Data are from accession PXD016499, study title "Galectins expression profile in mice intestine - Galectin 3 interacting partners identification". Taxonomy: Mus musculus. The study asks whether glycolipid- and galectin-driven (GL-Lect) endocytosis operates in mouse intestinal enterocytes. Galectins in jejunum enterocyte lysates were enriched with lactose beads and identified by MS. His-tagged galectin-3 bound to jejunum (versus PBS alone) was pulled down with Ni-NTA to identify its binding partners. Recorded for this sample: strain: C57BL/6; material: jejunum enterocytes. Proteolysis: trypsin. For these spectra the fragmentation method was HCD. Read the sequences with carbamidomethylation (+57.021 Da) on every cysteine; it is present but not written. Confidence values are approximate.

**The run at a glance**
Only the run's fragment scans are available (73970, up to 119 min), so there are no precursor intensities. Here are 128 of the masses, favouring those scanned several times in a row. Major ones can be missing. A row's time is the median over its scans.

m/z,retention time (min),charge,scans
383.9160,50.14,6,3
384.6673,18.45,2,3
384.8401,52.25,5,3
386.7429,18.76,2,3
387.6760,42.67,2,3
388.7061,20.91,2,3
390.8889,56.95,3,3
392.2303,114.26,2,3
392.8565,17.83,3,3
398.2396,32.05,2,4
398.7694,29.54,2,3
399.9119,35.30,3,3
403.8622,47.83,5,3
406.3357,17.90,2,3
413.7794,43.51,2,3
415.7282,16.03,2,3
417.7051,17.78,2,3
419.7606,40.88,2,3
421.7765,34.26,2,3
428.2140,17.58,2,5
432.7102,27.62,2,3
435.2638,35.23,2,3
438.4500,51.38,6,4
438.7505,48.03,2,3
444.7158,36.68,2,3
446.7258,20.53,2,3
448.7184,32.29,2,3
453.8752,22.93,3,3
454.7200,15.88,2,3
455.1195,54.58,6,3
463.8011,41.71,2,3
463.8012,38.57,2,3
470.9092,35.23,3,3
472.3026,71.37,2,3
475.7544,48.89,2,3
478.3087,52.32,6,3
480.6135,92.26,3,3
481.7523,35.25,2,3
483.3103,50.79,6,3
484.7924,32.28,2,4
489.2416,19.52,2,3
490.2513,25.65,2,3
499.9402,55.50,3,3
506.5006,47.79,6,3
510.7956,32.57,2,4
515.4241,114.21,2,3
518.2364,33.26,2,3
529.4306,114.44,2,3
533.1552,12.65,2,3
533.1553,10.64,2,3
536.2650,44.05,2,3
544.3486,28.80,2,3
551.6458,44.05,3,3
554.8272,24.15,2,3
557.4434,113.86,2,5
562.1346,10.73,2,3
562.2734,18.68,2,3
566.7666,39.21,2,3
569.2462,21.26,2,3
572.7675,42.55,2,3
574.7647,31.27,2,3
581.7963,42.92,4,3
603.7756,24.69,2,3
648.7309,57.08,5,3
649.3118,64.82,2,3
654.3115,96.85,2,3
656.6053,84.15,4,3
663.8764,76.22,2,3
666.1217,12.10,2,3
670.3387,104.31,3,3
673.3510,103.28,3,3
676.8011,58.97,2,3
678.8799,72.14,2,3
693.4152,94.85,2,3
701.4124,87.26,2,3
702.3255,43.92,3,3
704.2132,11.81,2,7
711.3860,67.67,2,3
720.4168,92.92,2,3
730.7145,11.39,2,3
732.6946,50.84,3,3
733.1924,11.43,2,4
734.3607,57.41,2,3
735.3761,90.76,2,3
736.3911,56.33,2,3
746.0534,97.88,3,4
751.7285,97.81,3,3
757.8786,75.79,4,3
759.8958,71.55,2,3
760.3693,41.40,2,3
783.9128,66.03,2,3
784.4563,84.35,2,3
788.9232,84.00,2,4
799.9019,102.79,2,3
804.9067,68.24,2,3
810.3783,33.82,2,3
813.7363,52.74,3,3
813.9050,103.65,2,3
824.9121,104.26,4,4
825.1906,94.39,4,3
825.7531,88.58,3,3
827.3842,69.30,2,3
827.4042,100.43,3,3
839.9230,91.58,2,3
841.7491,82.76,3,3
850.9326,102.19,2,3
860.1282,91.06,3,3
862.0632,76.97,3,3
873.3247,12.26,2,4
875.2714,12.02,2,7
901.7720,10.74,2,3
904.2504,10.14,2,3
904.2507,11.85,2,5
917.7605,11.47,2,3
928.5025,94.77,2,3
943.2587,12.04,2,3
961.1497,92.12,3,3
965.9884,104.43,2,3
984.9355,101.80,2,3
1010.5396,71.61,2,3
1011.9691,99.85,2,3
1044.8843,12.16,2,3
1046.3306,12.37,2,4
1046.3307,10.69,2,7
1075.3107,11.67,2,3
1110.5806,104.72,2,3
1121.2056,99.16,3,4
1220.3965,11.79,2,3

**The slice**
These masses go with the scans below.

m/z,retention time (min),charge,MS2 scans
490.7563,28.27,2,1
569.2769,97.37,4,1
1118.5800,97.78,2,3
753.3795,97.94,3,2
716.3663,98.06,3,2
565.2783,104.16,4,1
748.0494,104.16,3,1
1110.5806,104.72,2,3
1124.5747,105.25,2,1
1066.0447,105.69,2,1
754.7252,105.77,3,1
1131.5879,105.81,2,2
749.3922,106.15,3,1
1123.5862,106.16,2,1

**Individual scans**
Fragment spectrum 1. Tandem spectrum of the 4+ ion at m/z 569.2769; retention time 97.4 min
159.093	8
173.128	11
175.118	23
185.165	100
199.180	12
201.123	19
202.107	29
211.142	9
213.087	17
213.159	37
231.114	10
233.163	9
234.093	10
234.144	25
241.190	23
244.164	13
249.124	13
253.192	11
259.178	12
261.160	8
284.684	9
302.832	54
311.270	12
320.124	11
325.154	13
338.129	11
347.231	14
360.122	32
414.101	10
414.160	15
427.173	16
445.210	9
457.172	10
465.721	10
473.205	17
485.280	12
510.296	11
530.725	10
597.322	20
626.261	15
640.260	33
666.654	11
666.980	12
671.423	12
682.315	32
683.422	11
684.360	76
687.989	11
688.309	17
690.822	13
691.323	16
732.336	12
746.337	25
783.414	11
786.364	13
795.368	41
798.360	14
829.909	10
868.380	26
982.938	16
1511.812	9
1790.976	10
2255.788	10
Marked peaks: y2 +SK at 234.144; y3 +L at 347.231; y4 +Y at 510.296; y5 +S at 597.322; y6 +S at 684.360; y7 +V at 783.414; y12(2+) at 682.315; y14(2+) +PE at 795.368; y17(2+) +DM[+15.9949]I at 982.938; b2 +LV at 213.159; y9-H2O(2+) at 530.725; y14-H2O(2+) at 786.364; a2 at 185.165; internal-PDM[+15.9949] at 360.122; internal-PDM[+15.9949]I at 473.205
First choice: LVPDM[+15.9949]IPEVVSEQVSSYLSK + a calcium ion in place of two protons (+37.947 Da) (site open)
Confidence in the match: strong, 85%

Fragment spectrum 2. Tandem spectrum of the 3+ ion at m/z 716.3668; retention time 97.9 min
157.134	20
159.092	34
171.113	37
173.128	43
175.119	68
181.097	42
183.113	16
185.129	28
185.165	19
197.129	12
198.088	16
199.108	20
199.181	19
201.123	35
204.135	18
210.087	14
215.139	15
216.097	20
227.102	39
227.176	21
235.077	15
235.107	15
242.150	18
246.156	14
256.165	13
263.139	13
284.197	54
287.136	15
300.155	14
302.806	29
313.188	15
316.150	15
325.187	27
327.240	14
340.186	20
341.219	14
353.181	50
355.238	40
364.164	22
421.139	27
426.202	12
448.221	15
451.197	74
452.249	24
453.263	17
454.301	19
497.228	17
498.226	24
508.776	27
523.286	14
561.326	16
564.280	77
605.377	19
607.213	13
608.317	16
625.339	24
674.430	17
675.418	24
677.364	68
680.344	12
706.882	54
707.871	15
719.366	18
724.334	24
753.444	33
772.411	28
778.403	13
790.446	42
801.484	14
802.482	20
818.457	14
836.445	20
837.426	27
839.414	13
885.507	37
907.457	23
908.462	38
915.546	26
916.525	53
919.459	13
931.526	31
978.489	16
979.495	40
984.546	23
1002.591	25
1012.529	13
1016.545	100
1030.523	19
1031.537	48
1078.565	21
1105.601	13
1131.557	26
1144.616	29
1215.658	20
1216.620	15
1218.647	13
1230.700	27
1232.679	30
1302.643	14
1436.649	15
Marked peaks: y2 +GK at 204.135; y3 +C at 364.164; y4 +S at 451.197; y5 +L at 564.280; y6 +L at 677.364; y7 +L at 790.446; y9 +PE at 1016.545; y9(2+) at 508.776; b2 +GI at 171.113; b3 +L at 284.197; b4 +A at 355.238; b5 +V at 454.301; b11 at 1131.557; a4 at 327.240; internal-AVA at 242.150; internal-PEL at 340.186; internal-SM[+15.9949]AD at 421.139; immonium W at 159.092
First choice: GILAVAWSM[+15.9949]ADPELLLSCGK
Confidence in the match: very strong, 99%

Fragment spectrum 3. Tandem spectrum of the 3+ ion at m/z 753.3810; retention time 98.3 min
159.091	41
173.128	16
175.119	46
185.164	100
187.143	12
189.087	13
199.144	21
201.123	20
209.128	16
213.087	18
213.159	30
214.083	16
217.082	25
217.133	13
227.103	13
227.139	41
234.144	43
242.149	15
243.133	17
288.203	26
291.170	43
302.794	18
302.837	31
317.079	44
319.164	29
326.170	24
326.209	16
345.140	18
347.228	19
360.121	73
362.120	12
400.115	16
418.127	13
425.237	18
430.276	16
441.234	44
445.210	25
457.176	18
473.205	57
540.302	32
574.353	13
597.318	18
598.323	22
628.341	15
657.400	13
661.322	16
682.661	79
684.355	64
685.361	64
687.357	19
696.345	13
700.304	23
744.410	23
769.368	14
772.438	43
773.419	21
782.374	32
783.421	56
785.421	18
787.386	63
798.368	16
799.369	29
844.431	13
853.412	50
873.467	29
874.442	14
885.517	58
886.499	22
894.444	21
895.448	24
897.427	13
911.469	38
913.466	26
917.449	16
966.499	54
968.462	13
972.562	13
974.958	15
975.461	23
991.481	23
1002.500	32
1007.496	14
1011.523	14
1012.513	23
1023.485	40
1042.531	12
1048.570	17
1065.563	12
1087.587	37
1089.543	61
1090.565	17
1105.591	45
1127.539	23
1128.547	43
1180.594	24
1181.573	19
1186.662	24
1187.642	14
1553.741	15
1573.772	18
Compared with scan 1, this peptide measures about 15.96 Da lighter. The peaks in common include scan 1's b2, y2, y3, y5, y6 and y7. Moved by the same mass, divided by the ion's charge: that scan's y14(2+) to 787.386, y17(2+) to 974.958.
Marked peaks: y2 +SK at 234.144; y3 +L at 347.228; y5 +SY at 597.318; y6 +S at 684.355; y7 +V at 783.421; y14 at 1573.772; y14(2+) at 787.386; y16(2+) +M[+15.9949]I at 917.449; y17(2+) +D at 974.958; y18(2+) +P at 1023.485; y18(3+) at 682.661; b2 +LV at 213.159; b4 +PD at 425.237; b6 +M[+15.9949]I at 685.361; y8-NH3 at 894.444; y18-CH4SO(2+) at 991.481; a2 at 185.164; internal-SEQ at 345.140; internal-PDM[+15.9949] at 360.121; internal-PDM[+15.9949]I at 473.205; y17(2+) isotope at 975.461
First choice: LVPDM[+15.9949]IPEVVSEQVSSYLSK with a sodium ion in place of a proton (+21.982 Da); the site is not settled
Confidence in the match: strong, 85%

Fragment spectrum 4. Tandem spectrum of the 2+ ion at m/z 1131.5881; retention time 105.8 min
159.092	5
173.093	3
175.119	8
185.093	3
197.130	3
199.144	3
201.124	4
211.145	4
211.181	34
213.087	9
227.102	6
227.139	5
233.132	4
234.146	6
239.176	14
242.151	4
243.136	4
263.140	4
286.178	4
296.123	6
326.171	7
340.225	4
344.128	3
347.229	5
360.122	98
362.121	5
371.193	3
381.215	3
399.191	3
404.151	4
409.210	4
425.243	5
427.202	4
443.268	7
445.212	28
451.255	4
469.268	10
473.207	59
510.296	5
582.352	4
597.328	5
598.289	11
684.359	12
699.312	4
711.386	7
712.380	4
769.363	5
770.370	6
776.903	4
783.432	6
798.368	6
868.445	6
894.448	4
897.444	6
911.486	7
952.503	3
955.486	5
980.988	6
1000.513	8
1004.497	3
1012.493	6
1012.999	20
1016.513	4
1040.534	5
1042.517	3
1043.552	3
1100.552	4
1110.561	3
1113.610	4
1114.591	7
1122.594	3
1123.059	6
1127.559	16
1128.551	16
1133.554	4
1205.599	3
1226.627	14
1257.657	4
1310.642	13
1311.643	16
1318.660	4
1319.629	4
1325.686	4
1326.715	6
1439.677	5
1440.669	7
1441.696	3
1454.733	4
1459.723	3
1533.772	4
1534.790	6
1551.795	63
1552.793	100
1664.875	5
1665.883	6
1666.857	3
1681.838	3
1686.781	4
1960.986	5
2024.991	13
Compared with scan 3, this peptide measures about 4.04 Da heavier. The peaks in common include that scan's y2, y3, y5, y6 and y7.
Marked peaks: y2 +SK at 234.146; y3 +L at 347.229; y4 +Y at 510.296; y5 +S at 597.328; y6 +S at 684.359; y7 +V at 783.432; y8 +Q at 911.486; y9 +E at 1040.534; y10 +S at 1127.559; y11 +V at 1226.627; y12 +V at 1325.686; y13 +E at 1454.733; y14 +P at 1551.795; y15 +I at 1664.875; y18(2+) +PDM[+15.9949] at 1012.493; b2 +[+26.0157]-LV at 239.176; b4 +PD at 451.255; b5 +M[+15.9949] at 598.289; b6 +I at 711.386; y8-NH3 at 894.448; y14-H2O at 1533.772; y14-NH3 at 1534.790; y16-H2O(2+) at 897.444; a2 at 211.181; p-H2O(2+) at 1122.594; p-NH3(2+) at 1123.059; internal-VVS at 286.178; internal-PEV at 326.171; internal-PDM[+15.9949] at 360.122; internal-PEVV at 425.243; internal-PDM[+15.9949]I at 473.207; y14 isotope at 1552.793; y15 isotope at 1665.883
First choice: [+26.0157]-LVPDM[+15.9949]IPEVVSEQVSSYLSK
Confidence in the match: strong, 90%

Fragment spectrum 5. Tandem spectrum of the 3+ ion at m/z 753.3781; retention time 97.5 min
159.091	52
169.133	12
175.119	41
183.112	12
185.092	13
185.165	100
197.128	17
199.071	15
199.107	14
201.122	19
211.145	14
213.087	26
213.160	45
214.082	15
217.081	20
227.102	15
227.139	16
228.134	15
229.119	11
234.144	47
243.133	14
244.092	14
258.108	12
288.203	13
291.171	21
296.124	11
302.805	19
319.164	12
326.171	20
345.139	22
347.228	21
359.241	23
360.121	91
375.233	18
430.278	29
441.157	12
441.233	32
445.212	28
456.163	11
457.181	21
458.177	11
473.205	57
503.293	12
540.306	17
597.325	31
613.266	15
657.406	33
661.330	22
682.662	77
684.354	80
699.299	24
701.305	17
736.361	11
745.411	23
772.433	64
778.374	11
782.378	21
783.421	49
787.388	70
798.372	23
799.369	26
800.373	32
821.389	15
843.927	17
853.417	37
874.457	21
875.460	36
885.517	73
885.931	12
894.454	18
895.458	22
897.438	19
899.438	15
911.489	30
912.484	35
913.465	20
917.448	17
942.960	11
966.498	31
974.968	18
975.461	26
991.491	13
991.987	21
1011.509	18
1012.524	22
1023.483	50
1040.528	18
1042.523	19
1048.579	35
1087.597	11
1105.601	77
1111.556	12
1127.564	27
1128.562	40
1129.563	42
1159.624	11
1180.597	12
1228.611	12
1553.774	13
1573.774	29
The same precursor as scan 3. Recurring here: that scan's y6, y7, y14, y14(2+), y16(2+), y17(2+), y18(2+) and y18(3+).
Marked peaks: y2 +SK at 234.144; y3 +L at 347.228; y5 +SY at 597.325; y6 +S at 684.354; y7 +V at 783.421; y8 +Q at 911.489; y9 +E at 1040.528; y10 +S at 1127.564; y14 at 1573.774; y14(2+) at 787.388; y15(2+) +I at 843.927; y16(2+) +M[+15.9949] at 917.448; y17(2+) +D at 974.968; y18(2+) +P at 1023.483; y18(3+) at 682.662; b2 +LV at 213.160; y8-NH3 at 894.454; y14-H2O(2+) at 778.374; y17-CH4SO(2+) at 942.960; y18-CH4SO(2+) at 991.491; a2 at 185.165; p(2+) at 1129.563; internal-SEQ at 345.139; internal-PDM[+15.9949] at 360.121; internal-PDM[+15.9949]I at 473.205; y8 isotope at 912.484; y17(2+) isotope at 975.461; y18-CH4SO(2+) isotope at 991.987
First choice: LVPDM[+15.9949]IPEVVSEQVSSYLSK with a sodium ion in place of a proton (+21.982 Da) (unlocalised)
Confidence in the match: moderate, 75%
Competing matches: LVP[+15.9949]DMIPEVVSEQVSSYLSK plus a sodium ion in place of a proton (+21.982 Da), site not determined (very weak, 15%)

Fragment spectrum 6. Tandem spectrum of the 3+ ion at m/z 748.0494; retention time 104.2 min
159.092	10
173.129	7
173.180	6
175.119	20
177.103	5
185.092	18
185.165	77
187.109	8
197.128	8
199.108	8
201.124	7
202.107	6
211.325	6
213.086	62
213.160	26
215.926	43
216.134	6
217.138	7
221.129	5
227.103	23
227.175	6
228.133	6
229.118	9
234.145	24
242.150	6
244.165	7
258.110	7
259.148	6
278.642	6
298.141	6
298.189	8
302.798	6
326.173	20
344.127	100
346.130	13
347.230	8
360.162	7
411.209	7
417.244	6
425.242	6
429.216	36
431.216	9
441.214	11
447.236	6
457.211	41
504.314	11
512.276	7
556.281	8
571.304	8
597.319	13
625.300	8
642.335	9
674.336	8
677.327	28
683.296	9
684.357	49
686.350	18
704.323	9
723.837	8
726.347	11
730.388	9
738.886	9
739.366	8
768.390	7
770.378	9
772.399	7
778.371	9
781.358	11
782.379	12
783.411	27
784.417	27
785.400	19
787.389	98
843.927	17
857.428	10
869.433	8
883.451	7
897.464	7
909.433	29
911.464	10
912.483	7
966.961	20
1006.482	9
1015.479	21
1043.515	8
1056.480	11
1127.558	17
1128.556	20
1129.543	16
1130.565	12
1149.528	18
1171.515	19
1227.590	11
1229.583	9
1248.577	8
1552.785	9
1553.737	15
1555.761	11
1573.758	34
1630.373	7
Against scan 3, this peptide measures about 15.99 Da lighter. The peaks in common include scan 3's b4, y2, y3, y5, y6, y7, y14 and y14(2+). Shifted by that mass, divided by the ion's charge: scan 3's y17(2+) to 966.961, y18(2+) to 1015.479, y18(3+) to 677.327.
Marked peaks: y2 +SK at 234.145; y3 +L at 347.230; y5 +SY at 597.319; y6 +S at 684.357; y7 +V at 783.411; y10 +SE[+21.9819]Q at 1149.528; y12(2+) +VV at 674.336; y14 +PE at 1573.758; y14(2+) at 787.389; y15(2+) +I at 843.927; y17(2+) +DM at 966.961; y18(2+) +P at 1015.479; y18(3+) at 677.327; b2 +LV at 213.160; b4 +PD at 425.242; b5 +M at 556.281; y2-H2O at 216.134; y8-H2O(2+) at 447.236; y14-H2O at 1555.761; y14-H2O(2+) at 778.371; y18-H2O(2+) at 1006.482; a2 at 185.165; internal-PDM at 344.127; internal-PDMI at 457.211; y7 isotope at 784.417
First choice: LVPDMIPEVVSEQVSSYLSK with a sodium ion in place of a proton (+21.982 Da) (unlocalised)
Confidence in the match: strong, 90%

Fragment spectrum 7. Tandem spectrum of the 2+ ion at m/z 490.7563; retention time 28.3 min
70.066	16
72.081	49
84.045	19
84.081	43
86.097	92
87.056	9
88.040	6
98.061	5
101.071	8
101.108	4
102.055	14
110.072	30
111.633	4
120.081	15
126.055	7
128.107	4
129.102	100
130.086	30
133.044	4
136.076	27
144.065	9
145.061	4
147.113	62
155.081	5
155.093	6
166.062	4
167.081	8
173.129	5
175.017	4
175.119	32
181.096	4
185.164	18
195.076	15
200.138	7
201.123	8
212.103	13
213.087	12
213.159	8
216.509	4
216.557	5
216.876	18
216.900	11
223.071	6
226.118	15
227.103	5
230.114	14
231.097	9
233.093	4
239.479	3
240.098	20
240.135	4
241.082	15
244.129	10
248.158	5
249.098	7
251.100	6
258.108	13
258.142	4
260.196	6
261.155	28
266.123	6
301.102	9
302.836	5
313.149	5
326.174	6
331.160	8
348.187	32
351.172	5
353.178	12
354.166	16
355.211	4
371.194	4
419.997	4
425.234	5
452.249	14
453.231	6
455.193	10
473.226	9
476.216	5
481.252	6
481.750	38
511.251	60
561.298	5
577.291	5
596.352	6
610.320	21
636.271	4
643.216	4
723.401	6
Marked peaks: y1 +K at 147.113; y2 +N at 261.155; y3 +S at 348.187; y4 +Y at 511.251; y5 +V at 610.320; y6 +L at 723.401; b2 +QE at 258.108; b3 +L at 371.194; y1-H2O at 129.102; y1-NH3 at 130.086; y2-NH3 at 244.129; y3-NH3 at 331.160; b2-H2O at 240.098; b2-NH3 at 241.082; b3-H2O at 353.178; b3-NH3 at 354.166; b4-H2O at 452.249; b4-NH3 at 453.231; a1 at 101.071; a2 at 230.114; p-H2O(2+) at 481.750; internal-LV-CO at 185.164; internal-LV at 213.159; internal-YS-H2O at 233.093; internal-YS at 251.100; immonium V at 72.081; immonium E-H2O at 84.045; immonium K-NH3 at 84.081; immonium L/I at 86.097; immonium N at 87.056; immonium K at 101.108; immonium E at 102.055; immonium Y at 136.076
First choice: QELVYSNK
Confidence in the match: very strong, 99%

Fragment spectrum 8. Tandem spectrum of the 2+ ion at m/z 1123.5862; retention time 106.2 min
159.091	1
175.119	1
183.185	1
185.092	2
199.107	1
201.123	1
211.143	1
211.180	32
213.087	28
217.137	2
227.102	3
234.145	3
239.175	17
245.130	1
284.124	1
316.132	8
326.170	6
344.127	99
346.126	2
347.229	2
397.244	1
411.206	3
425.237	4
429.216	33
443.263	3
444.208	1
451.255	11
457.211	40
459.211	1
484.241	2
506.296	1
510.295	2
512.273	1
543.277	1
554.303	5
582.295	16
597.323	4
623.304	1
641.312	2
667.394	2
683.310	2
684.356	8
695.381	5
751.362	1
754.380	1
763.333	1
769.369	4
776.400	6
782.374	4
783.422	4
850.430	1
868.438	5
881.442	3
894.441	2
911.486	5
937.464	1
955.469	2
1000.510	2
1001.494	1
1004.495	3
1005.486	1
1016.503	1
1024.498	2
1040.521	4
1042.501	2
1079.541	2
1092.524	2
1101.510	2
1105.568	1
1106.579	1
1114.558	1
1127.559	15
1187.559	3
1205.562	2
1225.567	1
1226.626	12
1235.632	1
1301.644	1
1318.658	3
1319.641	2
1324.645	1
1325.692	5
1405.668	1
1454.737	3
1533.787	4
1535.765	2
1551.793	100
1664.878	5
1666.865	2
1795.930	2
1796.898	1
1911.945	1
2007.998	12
Compared with scan 4, the neutral mass is about 16.00 Da lighter. Recurring here: that scan's y8, y9, y10, y11, y12, y13, y14 and y15. Shifted by that mass, divided by the ion's charge: scan 4's b5 to 582.295, b6 to 695.381, y18(2+) to 1004.495.
Marked peaks: y2 +SK at 234.145; y3 +L at 347.229; y4 +Y at 510.295; y5 +S at 597.323; y6 +S at 684.356; y7 +V at 783.422; y8 +Q at 911.486; y9 +E at 1040.521; y10 +S at 1127.559; y11 +V at 1226.626; y12 +V at 1325.692; y13 +E at 1454.737; y14 +P at 1551.793; y14(2+) at 776.400; y15 +I at 1664.878; y16 +M at 1795.930; y18 +PD at 2007.998; y18(2+) at 1004.495; b2 +[+26.0157]-LV at 239.175; b4 +PD at 451.255; b5 +M at 582.295; b6 +I at 695.381; y14-H2O at 1533.787; a2 at 211.180; a5 at 554.303; internal-PD-CO at 185.092; internal-PE-CO at 199.107; internal-LS at 201.123; internal-IP at 211.143; internal-PD at 213.087; internal-MI-CO at 217.137; internal-PE at 227.102; internal-MI at 245.130; internal-PEV at 326.170; internal-PDM at 344.127; internal-PEVV at 425.237; internal-VSEQ at 444.208; internal-PDMI at 457.211; internal-PEVVS at 512.273; internal-PEVVSE at 641.312; internal-PDMIPE at 683.310
First choice: [+26.0157]-LVPDMIPEVVSEQVSSYLSK
Confidence in the match: strong, 90%

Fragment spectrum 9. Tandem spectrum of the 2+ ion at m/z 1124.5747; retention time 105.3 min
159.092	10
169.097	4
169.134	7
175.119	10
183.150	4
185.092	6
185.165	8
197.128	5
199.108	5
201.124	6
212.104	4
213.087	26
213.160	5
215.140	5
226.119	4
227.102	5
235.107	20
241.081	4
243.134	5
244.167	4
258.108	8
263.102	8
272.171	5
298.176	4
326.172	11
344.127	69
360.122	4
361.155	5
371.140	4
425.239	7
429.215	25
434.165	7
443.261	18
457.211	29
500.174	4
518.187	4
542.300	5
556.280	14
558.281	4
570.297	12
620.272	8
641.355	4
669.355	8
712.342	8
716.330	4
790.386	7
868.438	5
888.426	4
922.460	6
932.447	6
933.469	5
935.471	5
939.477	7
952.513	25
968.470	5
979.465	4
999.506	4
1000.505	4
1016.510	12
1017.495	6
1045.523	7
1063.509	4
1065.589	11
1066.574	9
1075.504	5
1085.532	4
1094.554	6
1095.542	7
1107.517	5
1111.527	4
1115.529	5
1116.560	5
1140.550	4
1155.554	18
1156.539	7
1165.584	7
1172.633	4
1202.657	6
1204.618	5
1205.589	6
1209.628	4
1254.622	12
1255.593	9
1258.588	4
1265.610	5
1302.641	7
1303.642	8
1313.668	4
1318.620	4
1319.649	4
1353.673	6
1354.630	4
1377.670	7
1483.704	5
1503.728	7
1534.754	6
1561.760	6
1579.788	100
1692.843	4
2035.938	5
Marked peaks: y6 at 712.342; y8 +QV at 939.477; y10 +SE at 1155.554; y11 +V at 1254.622; y12 +V at 1353.673; y14 +PE at 1579.788; y14(2+) at 790.386; y15 +I at 1692.843; b2 +LV at 213.160; b4 +PD at 425.239; b5 +M at 556.280; b6 +I at 669.355; y8-NH3 at 922.460; y14-H2O at 1561.760; a2 at 185.165; internal-PEV at 326.172; internal-PDM at 344.127; internal-PDMI at 457.211
First choice: LVPDMIPEVVSEQVSS[+27.9949]YLSK
Confidence in the match: very weak, 15%
Competing matches: LVPDMIPEVVSEQVSSYLS[+27.9949]K (very weak, 15%); LVPDMIPEVVSEQVS[+27.9949]SYLSK (very weak, 10%)

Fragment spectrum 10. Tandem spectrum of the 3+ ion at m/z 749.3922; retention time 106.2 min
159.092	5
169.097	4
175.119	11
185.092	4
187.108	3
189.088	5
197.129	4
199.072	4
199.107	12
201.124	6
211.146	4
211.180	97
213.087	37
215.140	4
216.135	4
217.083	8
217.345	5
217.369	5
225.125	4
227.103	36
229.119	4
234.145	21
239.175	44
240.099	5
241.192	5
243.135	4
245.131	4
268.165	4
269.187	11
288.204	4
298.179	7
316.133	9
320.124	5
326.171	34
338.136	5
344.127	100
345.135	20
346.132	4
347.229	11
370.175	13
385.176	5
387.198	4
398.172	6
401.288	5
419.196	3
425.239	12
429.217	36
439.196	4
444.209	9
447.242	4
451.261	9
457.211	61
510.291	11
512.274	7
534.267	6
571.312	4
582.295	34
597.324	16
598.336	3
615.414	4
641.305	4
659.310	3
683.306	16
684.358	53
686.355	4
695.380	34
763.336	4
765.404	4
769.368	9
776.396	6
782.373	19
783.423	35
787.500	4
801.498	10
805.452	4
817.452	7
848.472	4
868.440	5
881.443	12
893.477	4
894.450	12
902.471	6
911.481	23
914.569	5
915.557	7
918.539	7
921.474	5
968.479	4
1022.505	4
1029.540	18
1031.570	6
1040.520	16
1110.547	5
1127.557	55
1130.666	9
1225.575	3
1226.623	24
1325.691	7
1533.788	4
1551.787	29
Same neutral mass as scan 8, in a different charge state and at about the same time. The peaks in common include that scan's y7, y8, y9, y10, y11, y12, y14 and y14(2+).
Marked peaks: y2 +SK at 234.145; y3 +L at 347.229; y4 +Y at 510.291; y5 +S at 597.324; y6 +S at 684.358; y7 +V at 783.423; y8 +Q at 911.481; y9 +E at 1040.520; y10 +S at 1127.557; y11 +V at 1226.623; y12 +V at 1325.691; y14 +PE at 1551.787; y14(2+) at 776.396; b2 +[+26.0157]-LV at 239.175; b5 +PDM at 582.295; b6 +I at 695.380; b8 +PE at 921.474; y2-H2O at 216.135; y8-H2O at 893.477; y8-NH3 at 894.450; y8-H2O(2+) at 447.242; y9-H2O at 1022.505; y14-H2O at 1533.788; a2 at 211.180; internal-VS-H2O at 169.097; internal-PD-CO at 185.092; internal-VS at 187.108; internal-SE-CO at 189.088; internal-VP at 197.129; internal-SE-H2O at 199.072; internal-PE-CO at 199.107; internal-LS at 201.124; internal-IP at 211.146; internal-PD at 213.087; internal-SE at 217.083; internal-PE at 227.103; internal-EV at 229.119; internal-MI at 245.131; internal-SSY-H2O at 320.124; internal-PEV at 326.171; internal-SSY at 338.136; internal-PDM at 344.127; internal-PEVV at 425.239; internal-VSEQ at 444.209; internal-PDMI at 457.211; internal-PEVVS at 512.274; internal-PDMIPE at 683.306
First choice: [+26.0157]-LVPDMIPEVVSEQVSSYLSK
Confidence in the match: strong, 90%

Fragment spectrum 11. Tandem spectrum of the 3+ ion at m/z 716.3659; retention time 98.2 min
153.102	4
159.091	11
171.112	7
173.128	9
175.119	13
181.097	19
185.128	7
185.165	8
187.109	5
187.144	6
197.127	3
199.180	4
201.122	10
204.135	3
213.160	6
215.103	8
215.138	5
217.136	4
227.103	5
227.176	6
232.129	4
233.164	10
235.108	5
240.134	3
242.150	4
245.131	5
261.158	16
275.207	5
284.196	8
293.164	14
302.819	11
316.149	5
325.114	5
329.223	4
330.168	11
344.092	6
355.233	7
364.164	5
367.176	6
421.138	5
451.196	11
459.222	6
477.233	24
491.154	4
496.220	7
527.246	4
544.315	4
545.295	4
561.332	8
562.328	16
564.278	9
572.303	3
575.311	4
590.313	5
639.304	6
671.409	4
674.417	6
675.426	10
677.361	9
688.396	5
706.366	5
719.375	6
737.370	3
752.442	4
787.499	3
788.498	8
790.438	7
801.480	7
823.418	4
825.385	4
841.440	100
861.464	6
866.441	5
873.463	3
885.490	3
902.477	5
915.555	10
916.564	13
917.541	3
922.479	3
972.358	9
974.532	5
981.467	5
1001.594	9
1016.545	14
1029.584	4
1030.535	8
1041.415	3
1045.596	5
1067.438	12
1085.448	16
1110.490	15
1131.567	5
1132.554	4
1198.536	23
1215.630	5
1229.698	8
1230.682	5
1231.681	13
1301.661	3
The same precursor as scan 2 and at about the same time. Recurring here: that scan's b4, y2, y3, y4, y5, y6, y7 and y9.
Marked peaks: y2 +GK at 204.135; y3 +C at 364.164; y4 +S at 451.196; y5 +L at 564.278; y6 +L at 677.361; y7 +L at 790.438; y9 +PE at 1016.545; b2 +GI at 171.112; b3 +L at 284.196; b4 +A at 355.233; y2-NH3 at 187.109; b2-H2O at 153.102; immonium W at 159.091
First choice: GILAVAWSM[+15.9949]ADPELLLSCGK
Confidence in the match: strong, 90%

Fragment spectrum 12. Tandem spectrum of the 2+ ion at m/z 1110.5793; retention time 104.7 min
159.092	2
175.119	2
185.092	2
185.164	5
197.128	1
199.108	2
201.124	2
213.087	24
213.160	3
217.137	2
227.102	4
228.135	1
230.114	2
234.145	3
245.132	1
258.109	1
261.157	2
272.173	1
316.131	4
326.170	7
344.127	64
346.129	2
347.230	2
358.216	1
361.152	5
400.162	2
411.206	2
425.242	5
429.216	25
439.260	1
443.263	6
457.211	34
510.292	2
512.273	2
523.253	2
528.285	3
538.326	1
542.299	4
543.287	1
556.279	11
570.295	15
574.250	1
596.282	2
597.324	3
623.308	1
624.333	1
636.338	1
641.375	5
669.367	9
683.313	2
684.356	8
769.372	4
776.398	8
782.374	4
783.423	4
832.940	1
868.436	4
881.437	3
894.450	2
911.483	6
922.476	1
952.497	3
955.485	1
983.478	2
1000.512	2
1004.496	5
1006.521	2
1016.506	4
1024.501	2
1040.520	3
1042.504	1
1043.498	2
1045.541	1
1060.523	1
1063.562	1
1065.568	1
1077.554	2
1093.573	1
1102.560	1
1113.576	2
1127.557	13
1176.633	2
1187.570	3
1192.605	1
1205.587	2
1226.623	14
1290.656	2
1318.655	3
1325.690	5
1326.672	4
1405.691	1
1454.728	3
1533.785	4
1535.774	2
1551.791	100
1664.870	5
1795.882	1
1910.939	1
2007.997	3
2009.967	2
Compared with scan 6, this peptide measures about 21.98 Da lighter. The peaks in common include scan 6's b2, b4, b5, y2, y3, y5, y6 and y7. Shifted by that mass, divided by the ion's charge: that scan's y10 to 1127.557, y14 to 1551.791, y14(2+) to 776.398, y15(2+) to 832.940, y18(2+) to 1004.496.
Marked peaks: y2 +SK at 234.145; y3 +L at 347.230; y4 +Y at 510.292; y5 +S at 597.324; y6 +S at 684.356; y7 +V at 783.423; y8 +Q at 911.483; y9 +E at 1040.520; y10 +S at 1127.557; y11 +V at 1226.623; y12 +V at 1325.690; y13 +E at 1454.728; y14 +P at 1551.791; y14(2+) at 776.398; y15 +I at 1664.870; y15(2+) at 832.940; y17 +DM at 1910.939; y18 +P at 2007.997; y18(2+) at 1004.496; b2 +LV at 213.160; b4 +PD at 425.242; b5 +M at 556.279; b6 +I at 669.367; y8-NH3 at 894.450; y14-H2O at 1533.785; a2 at 185.164; a5 at 528.285; internal-PD-CO at 185.092; internal-VP at 197.128; internal-PE-CO at 199.108; internal-LS at 201.124; internal-PD at 213.087; internal-MI-CO at 217.137; internal-PE at 227.102; internal-QV at 228.135; internal-EQ-CO at 230.114; internal-MI at 245.132; internal-EQ at 258.109; internal-PEV at 326.170; internal-PDM at 344.127; internal-PDMI at 457.211; internal-PEVVS at 512.273
First choice: LVPDMIPEVVSEQVSSYLSK
Confidence in the match: very strong, 99%

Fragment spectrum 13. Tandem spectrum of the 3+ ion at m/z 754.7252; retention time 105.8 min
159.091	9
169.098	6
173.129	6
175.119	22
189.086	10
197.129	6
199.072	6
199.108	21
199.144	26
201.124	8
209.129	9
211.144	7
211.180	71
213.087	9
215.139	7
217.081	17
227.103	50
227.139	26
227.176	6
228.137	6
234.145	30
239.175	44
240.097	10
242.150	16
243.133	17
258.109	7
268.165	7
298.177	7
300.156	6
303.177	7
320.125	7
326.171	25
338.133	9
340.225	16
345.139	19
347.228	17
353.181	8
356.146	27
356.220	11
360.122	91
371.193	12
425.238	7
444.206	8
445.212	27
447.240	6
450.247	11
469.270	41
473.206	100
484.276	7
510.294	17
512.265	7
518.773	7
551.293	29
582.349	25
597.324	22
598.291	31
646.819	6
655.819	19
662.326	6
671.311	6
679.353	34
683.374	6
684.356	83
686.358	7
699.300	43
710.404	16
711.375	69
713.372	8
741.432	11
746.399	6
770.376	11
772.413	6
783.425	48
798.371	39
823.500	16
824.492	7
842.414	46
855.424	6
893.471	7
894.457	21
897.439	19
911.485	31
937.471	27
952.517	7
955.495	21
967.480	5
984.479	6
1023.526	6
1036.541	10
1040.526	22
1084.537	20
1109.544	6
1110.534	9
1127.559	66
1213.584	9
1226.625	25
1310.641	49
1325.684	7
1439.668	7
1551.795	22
The same neutral mass as scan 4, at another charge and at about the same time. Recurring here: that scan's y6, y7, y8, y9, y10, y11, y12 and y14.
Marked peaks: y2 +SK at 234.145; y3 +L at 347.228; y4 +Y at 510.294; y5 +S at 597.324; y6 +S at 684.356; y7 +V at 783.425; y8 +Q at 911.485; y9 +E at 1040.526; y10 +S at 1127.559; y11 +V at 1226.625; y12 +V at 1325.684; y14 +PE at 1551.795; b2 +[+26.0157]-LV at 239.175; b5 +PDM[+15.9949] at 598.291; b6 +I at 711.375; b8 +PE at 937.471; b9 +V at 1036.541; y8-H2O at 893.471; y8-NH3 at 894.457; y8-H2O(2+) at 447.240; y10-H2O at 1109.544; y10-NH3 at 1110.534; a2 at 211.180; internal-SSY-H2O at 320.125; internal-PEV at 326.171; internal-SSY at 338.133; internal-SEQ at 345.139; internal-PDM[+15.9949] at 360.122; internal-PEVV at 425.238; internal-VSEQ at 444.206; internal-PDM[+15.9949]I at 473.206; internal-PDM[+15.9949]IPE at 699.300
First choice: [+26.0157]-LVPDM[+15.9949]IPEVVSEQVSSYLSK
Confidence in the match: moderate, 75%
Competing matches: [+26.0157]-LVP[+15.9949]DMIPEVVSEQVSSYLSK (very weak, 5%)

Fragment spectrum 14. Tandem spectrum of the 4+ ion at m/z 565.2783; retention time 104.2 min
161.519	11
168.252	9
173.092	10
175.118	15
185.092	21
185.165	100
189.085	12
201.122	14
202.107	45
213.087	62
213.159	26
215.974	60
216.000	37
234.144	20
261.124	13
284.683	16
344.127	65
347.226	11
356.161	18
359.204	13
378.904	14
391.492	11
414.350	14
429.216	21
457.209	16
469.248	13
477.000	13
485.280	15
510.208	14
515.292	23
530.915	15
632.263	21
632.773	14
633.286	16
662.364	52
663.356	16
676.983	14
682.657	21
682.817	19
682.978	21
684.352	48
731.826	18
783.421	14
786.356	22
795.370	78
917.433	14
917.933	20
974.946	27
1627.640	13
Marked peaks: y2 +SK at 234.144; y3 +L at 347.226; y6 +SSY at 684.352; y7 +V at 783.421; y12(2+) at 663.356; y14(2+) +PE[+37.9469] at 795.370; y16(2+) +MI at 917.433; y17(2+) +D at 974.946; b2 +LV at 213.159; a2 at 185.165; internal-PDM at 344.127; internal-PDMI at 457.209; y16(2+) isotope at 917.933
First choice: LVPDMIPEVVSEQVSSYLSK plus a calcium ion in place of two protons (+37.947 Da), site not determined
Confidence in the match: weak, 40%

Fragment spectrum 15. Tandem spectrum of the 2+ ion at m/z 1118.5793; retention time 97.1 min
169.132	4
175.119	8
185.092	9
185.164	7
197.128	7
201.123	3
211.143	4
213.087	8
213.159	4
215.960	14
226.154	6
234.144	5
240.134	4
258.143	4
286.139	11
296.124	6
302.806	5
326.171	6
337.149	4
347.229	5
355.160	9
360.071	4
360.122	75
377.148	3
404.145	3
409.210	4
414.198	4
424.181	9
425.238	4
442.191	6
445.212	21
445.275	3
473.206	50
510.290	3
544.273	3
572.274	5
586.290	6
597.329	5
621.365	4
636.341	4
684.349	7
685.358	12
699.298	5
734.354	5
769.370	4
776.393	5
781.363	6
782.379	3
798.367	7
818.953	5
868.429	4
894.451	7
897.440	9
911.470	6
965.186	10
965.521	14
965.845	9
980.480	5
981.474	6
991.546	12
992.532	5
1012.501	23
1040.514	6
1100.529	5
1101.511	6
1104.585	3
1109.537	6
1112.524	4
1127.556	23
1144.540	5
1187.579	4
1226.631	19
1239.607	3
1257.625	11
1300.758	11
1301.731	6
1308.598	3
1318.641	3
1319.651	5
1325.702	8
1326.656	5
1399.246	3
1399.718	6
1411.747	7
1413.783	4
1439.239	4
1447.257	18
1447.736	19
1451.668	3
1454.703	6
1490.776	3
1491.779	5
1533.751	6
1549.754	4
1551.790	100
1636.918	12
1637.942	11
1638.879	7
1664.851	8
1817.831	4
Compared with scan 12, this peptide measures about 16.00 Da heavier. Shared peaks include scan 12's y6, y9, y10, y11, y12, y14, y14(2+) and y15. Moved by the same mass, divided by the ion's charge: that scan's b5 to 572.274, b6 to 685.358, y18(2+) to 1012.501.
Marked peaks: y2 +SK at 234.144; y3 +L at 347.229; y4 +Y at 510.290; y5 +S at 597.329; y6 +S at 684.349; y9 +EQV at 1040.514; y10 +S at 1127.556; y11 +V at 1226.631; y12 +V at 1325.702; y14 +PE at 1551.790; y14(2+) at 776.393; y15 +I at 1664.851; y18(2+) +PDM[+15.9949] at 1012.501; b2 +LV at 213.159; b4 +PD at 425.238; b5 +M[+15.9949] at 572.274; b6 +I at 685.358; b8 +PE at 911.470; y8-NH3 at 894.451; y10-H2O at 1109.537; y14-H2O at 1533.751; y16-H2O(2+) at 897.440; a2 at 185.164; internal-PEV at 326.171; internal-PDM[+15.9949] at 360.122; internal-PDM[+15.9949]I at 473.206; internal-PDM[+15.9949]IPE at 699.298
First choice: LVPDM[+15.9949]IPEVVSEQVSSYLSK
Confidence in the match: very strong, 99%

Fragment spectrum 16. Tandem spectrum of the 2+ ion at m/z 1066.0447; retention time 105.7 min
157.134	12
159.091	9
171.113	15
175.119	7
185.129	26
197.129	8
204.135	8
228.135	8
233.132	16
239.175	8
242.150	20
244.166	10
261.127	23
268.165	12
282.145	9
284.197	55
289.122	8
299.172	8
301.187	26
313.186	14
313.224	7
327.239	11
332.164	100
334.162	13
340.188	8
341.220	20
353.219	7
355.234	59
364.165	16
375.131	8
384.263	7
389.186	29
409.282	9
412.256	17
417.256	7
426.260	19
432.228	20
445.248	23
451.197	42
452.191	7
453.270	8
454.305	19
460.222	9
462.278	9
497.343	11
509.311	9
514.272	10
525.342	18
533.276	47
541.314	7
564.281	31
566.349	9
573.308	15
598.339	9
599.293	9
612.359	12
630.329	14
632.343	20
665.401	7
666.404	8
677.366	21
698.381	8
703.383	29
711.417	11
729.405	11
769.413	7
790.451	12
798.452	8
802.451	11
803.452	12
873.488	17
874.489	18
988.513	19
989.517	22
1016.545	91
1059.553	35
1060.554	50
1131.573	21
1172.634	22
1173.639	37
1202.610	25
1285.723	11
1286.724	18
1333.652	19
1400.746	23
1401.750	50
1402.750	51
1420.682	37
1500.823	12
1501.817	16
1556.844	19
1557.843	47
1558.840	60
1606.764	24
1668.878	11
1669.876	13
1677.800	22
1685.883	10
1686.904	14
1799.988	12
Against scan 11, the neutral mass is about 16.00 Da lighter. Shared peaks include scan 11's b4, y2, y3, y4, y5, y6, y7 and y9.
Marked peaks: y2 +GK at 204.135; y3 +C at 364.165; y4 +S at 451.197; y5 +L at 564.281; y6 +L at 677.366; y7 +L at 790.451; y9 +PE at 1016.545; y10 +D at 1131.573; y11 +A at 1202.610; y12 +M at 1333.652; y13 +S at 1420.682; y14 +W at 1606.764; y15 +A at 1677.800; b2 +GI at 171.113; b3 +L at 284.197; b4 +A at 355.234; b5 +V at 454.305; b6 +A at 525.342; b7 +W at 711.417; b8 +S at 798.452; a4 at 327.239; a6 at 497.343; internal-AVA at 242.150; internal-PEL at 340.188; internal-PELL at 453.270; immonium W at 159.091
First choice: GILAVAWSMADPELLLSCGK
Confidence in the match: strong, 90%

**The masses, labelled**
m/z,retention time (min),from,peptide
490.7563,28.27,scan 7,QELVYSNK
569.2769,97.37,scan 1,"LVPDM[+15.9949]IPEVVSEQVSSYLSK plus a calcium ion in place of two protons (+37.947 Da), site not determined"
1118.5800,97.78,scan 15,LVPDM[+15.9949]IPEVVSEQVSSYLSK
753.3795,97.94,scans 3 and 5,LVPDM[+15.9949]IPEVVSEQVSSYLSK + a sodium ion in place of a proton (+21.982 Da) (site open)
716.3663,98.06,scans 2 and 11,GILAVAWSM[+15.9949]ADPELLLSCGK
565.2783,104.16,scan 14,LVPDMIPEVVSEQVSSYLSK with a calcium ion in place of two protons (+37.947 Da) (unlocalised) (only a guess)
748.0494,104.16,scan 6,"LVPDMIPEVVSEQVSSYLSK and a sodium ion in place of a proton (+21.982 Da), position not fixed by the fragments"
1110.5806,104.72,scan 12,LVPDMIPEVVSEQVSSYLSK
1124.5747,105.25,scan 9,LVPDMIPEVVSEQVSS[+27.9949]YLSK (only a guess)
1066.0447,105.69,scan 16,GILAVAWSMADPELLLSCGK
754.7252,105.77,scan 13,[+26.0157]-LVPDM[+15.9949]IPEVVSEQVSSYLSK (uncertain)
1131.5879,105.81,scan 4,[+26.0157]-LVPDM[+15.9949]IPEVVSEQVSSYLSK
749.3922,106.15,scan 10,[+26.0157]-LVPDMIPEVVSEQVSSYLSK
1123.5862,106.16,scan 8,[+26.0157]-LVPDMIPEVVSEQVSSYLSK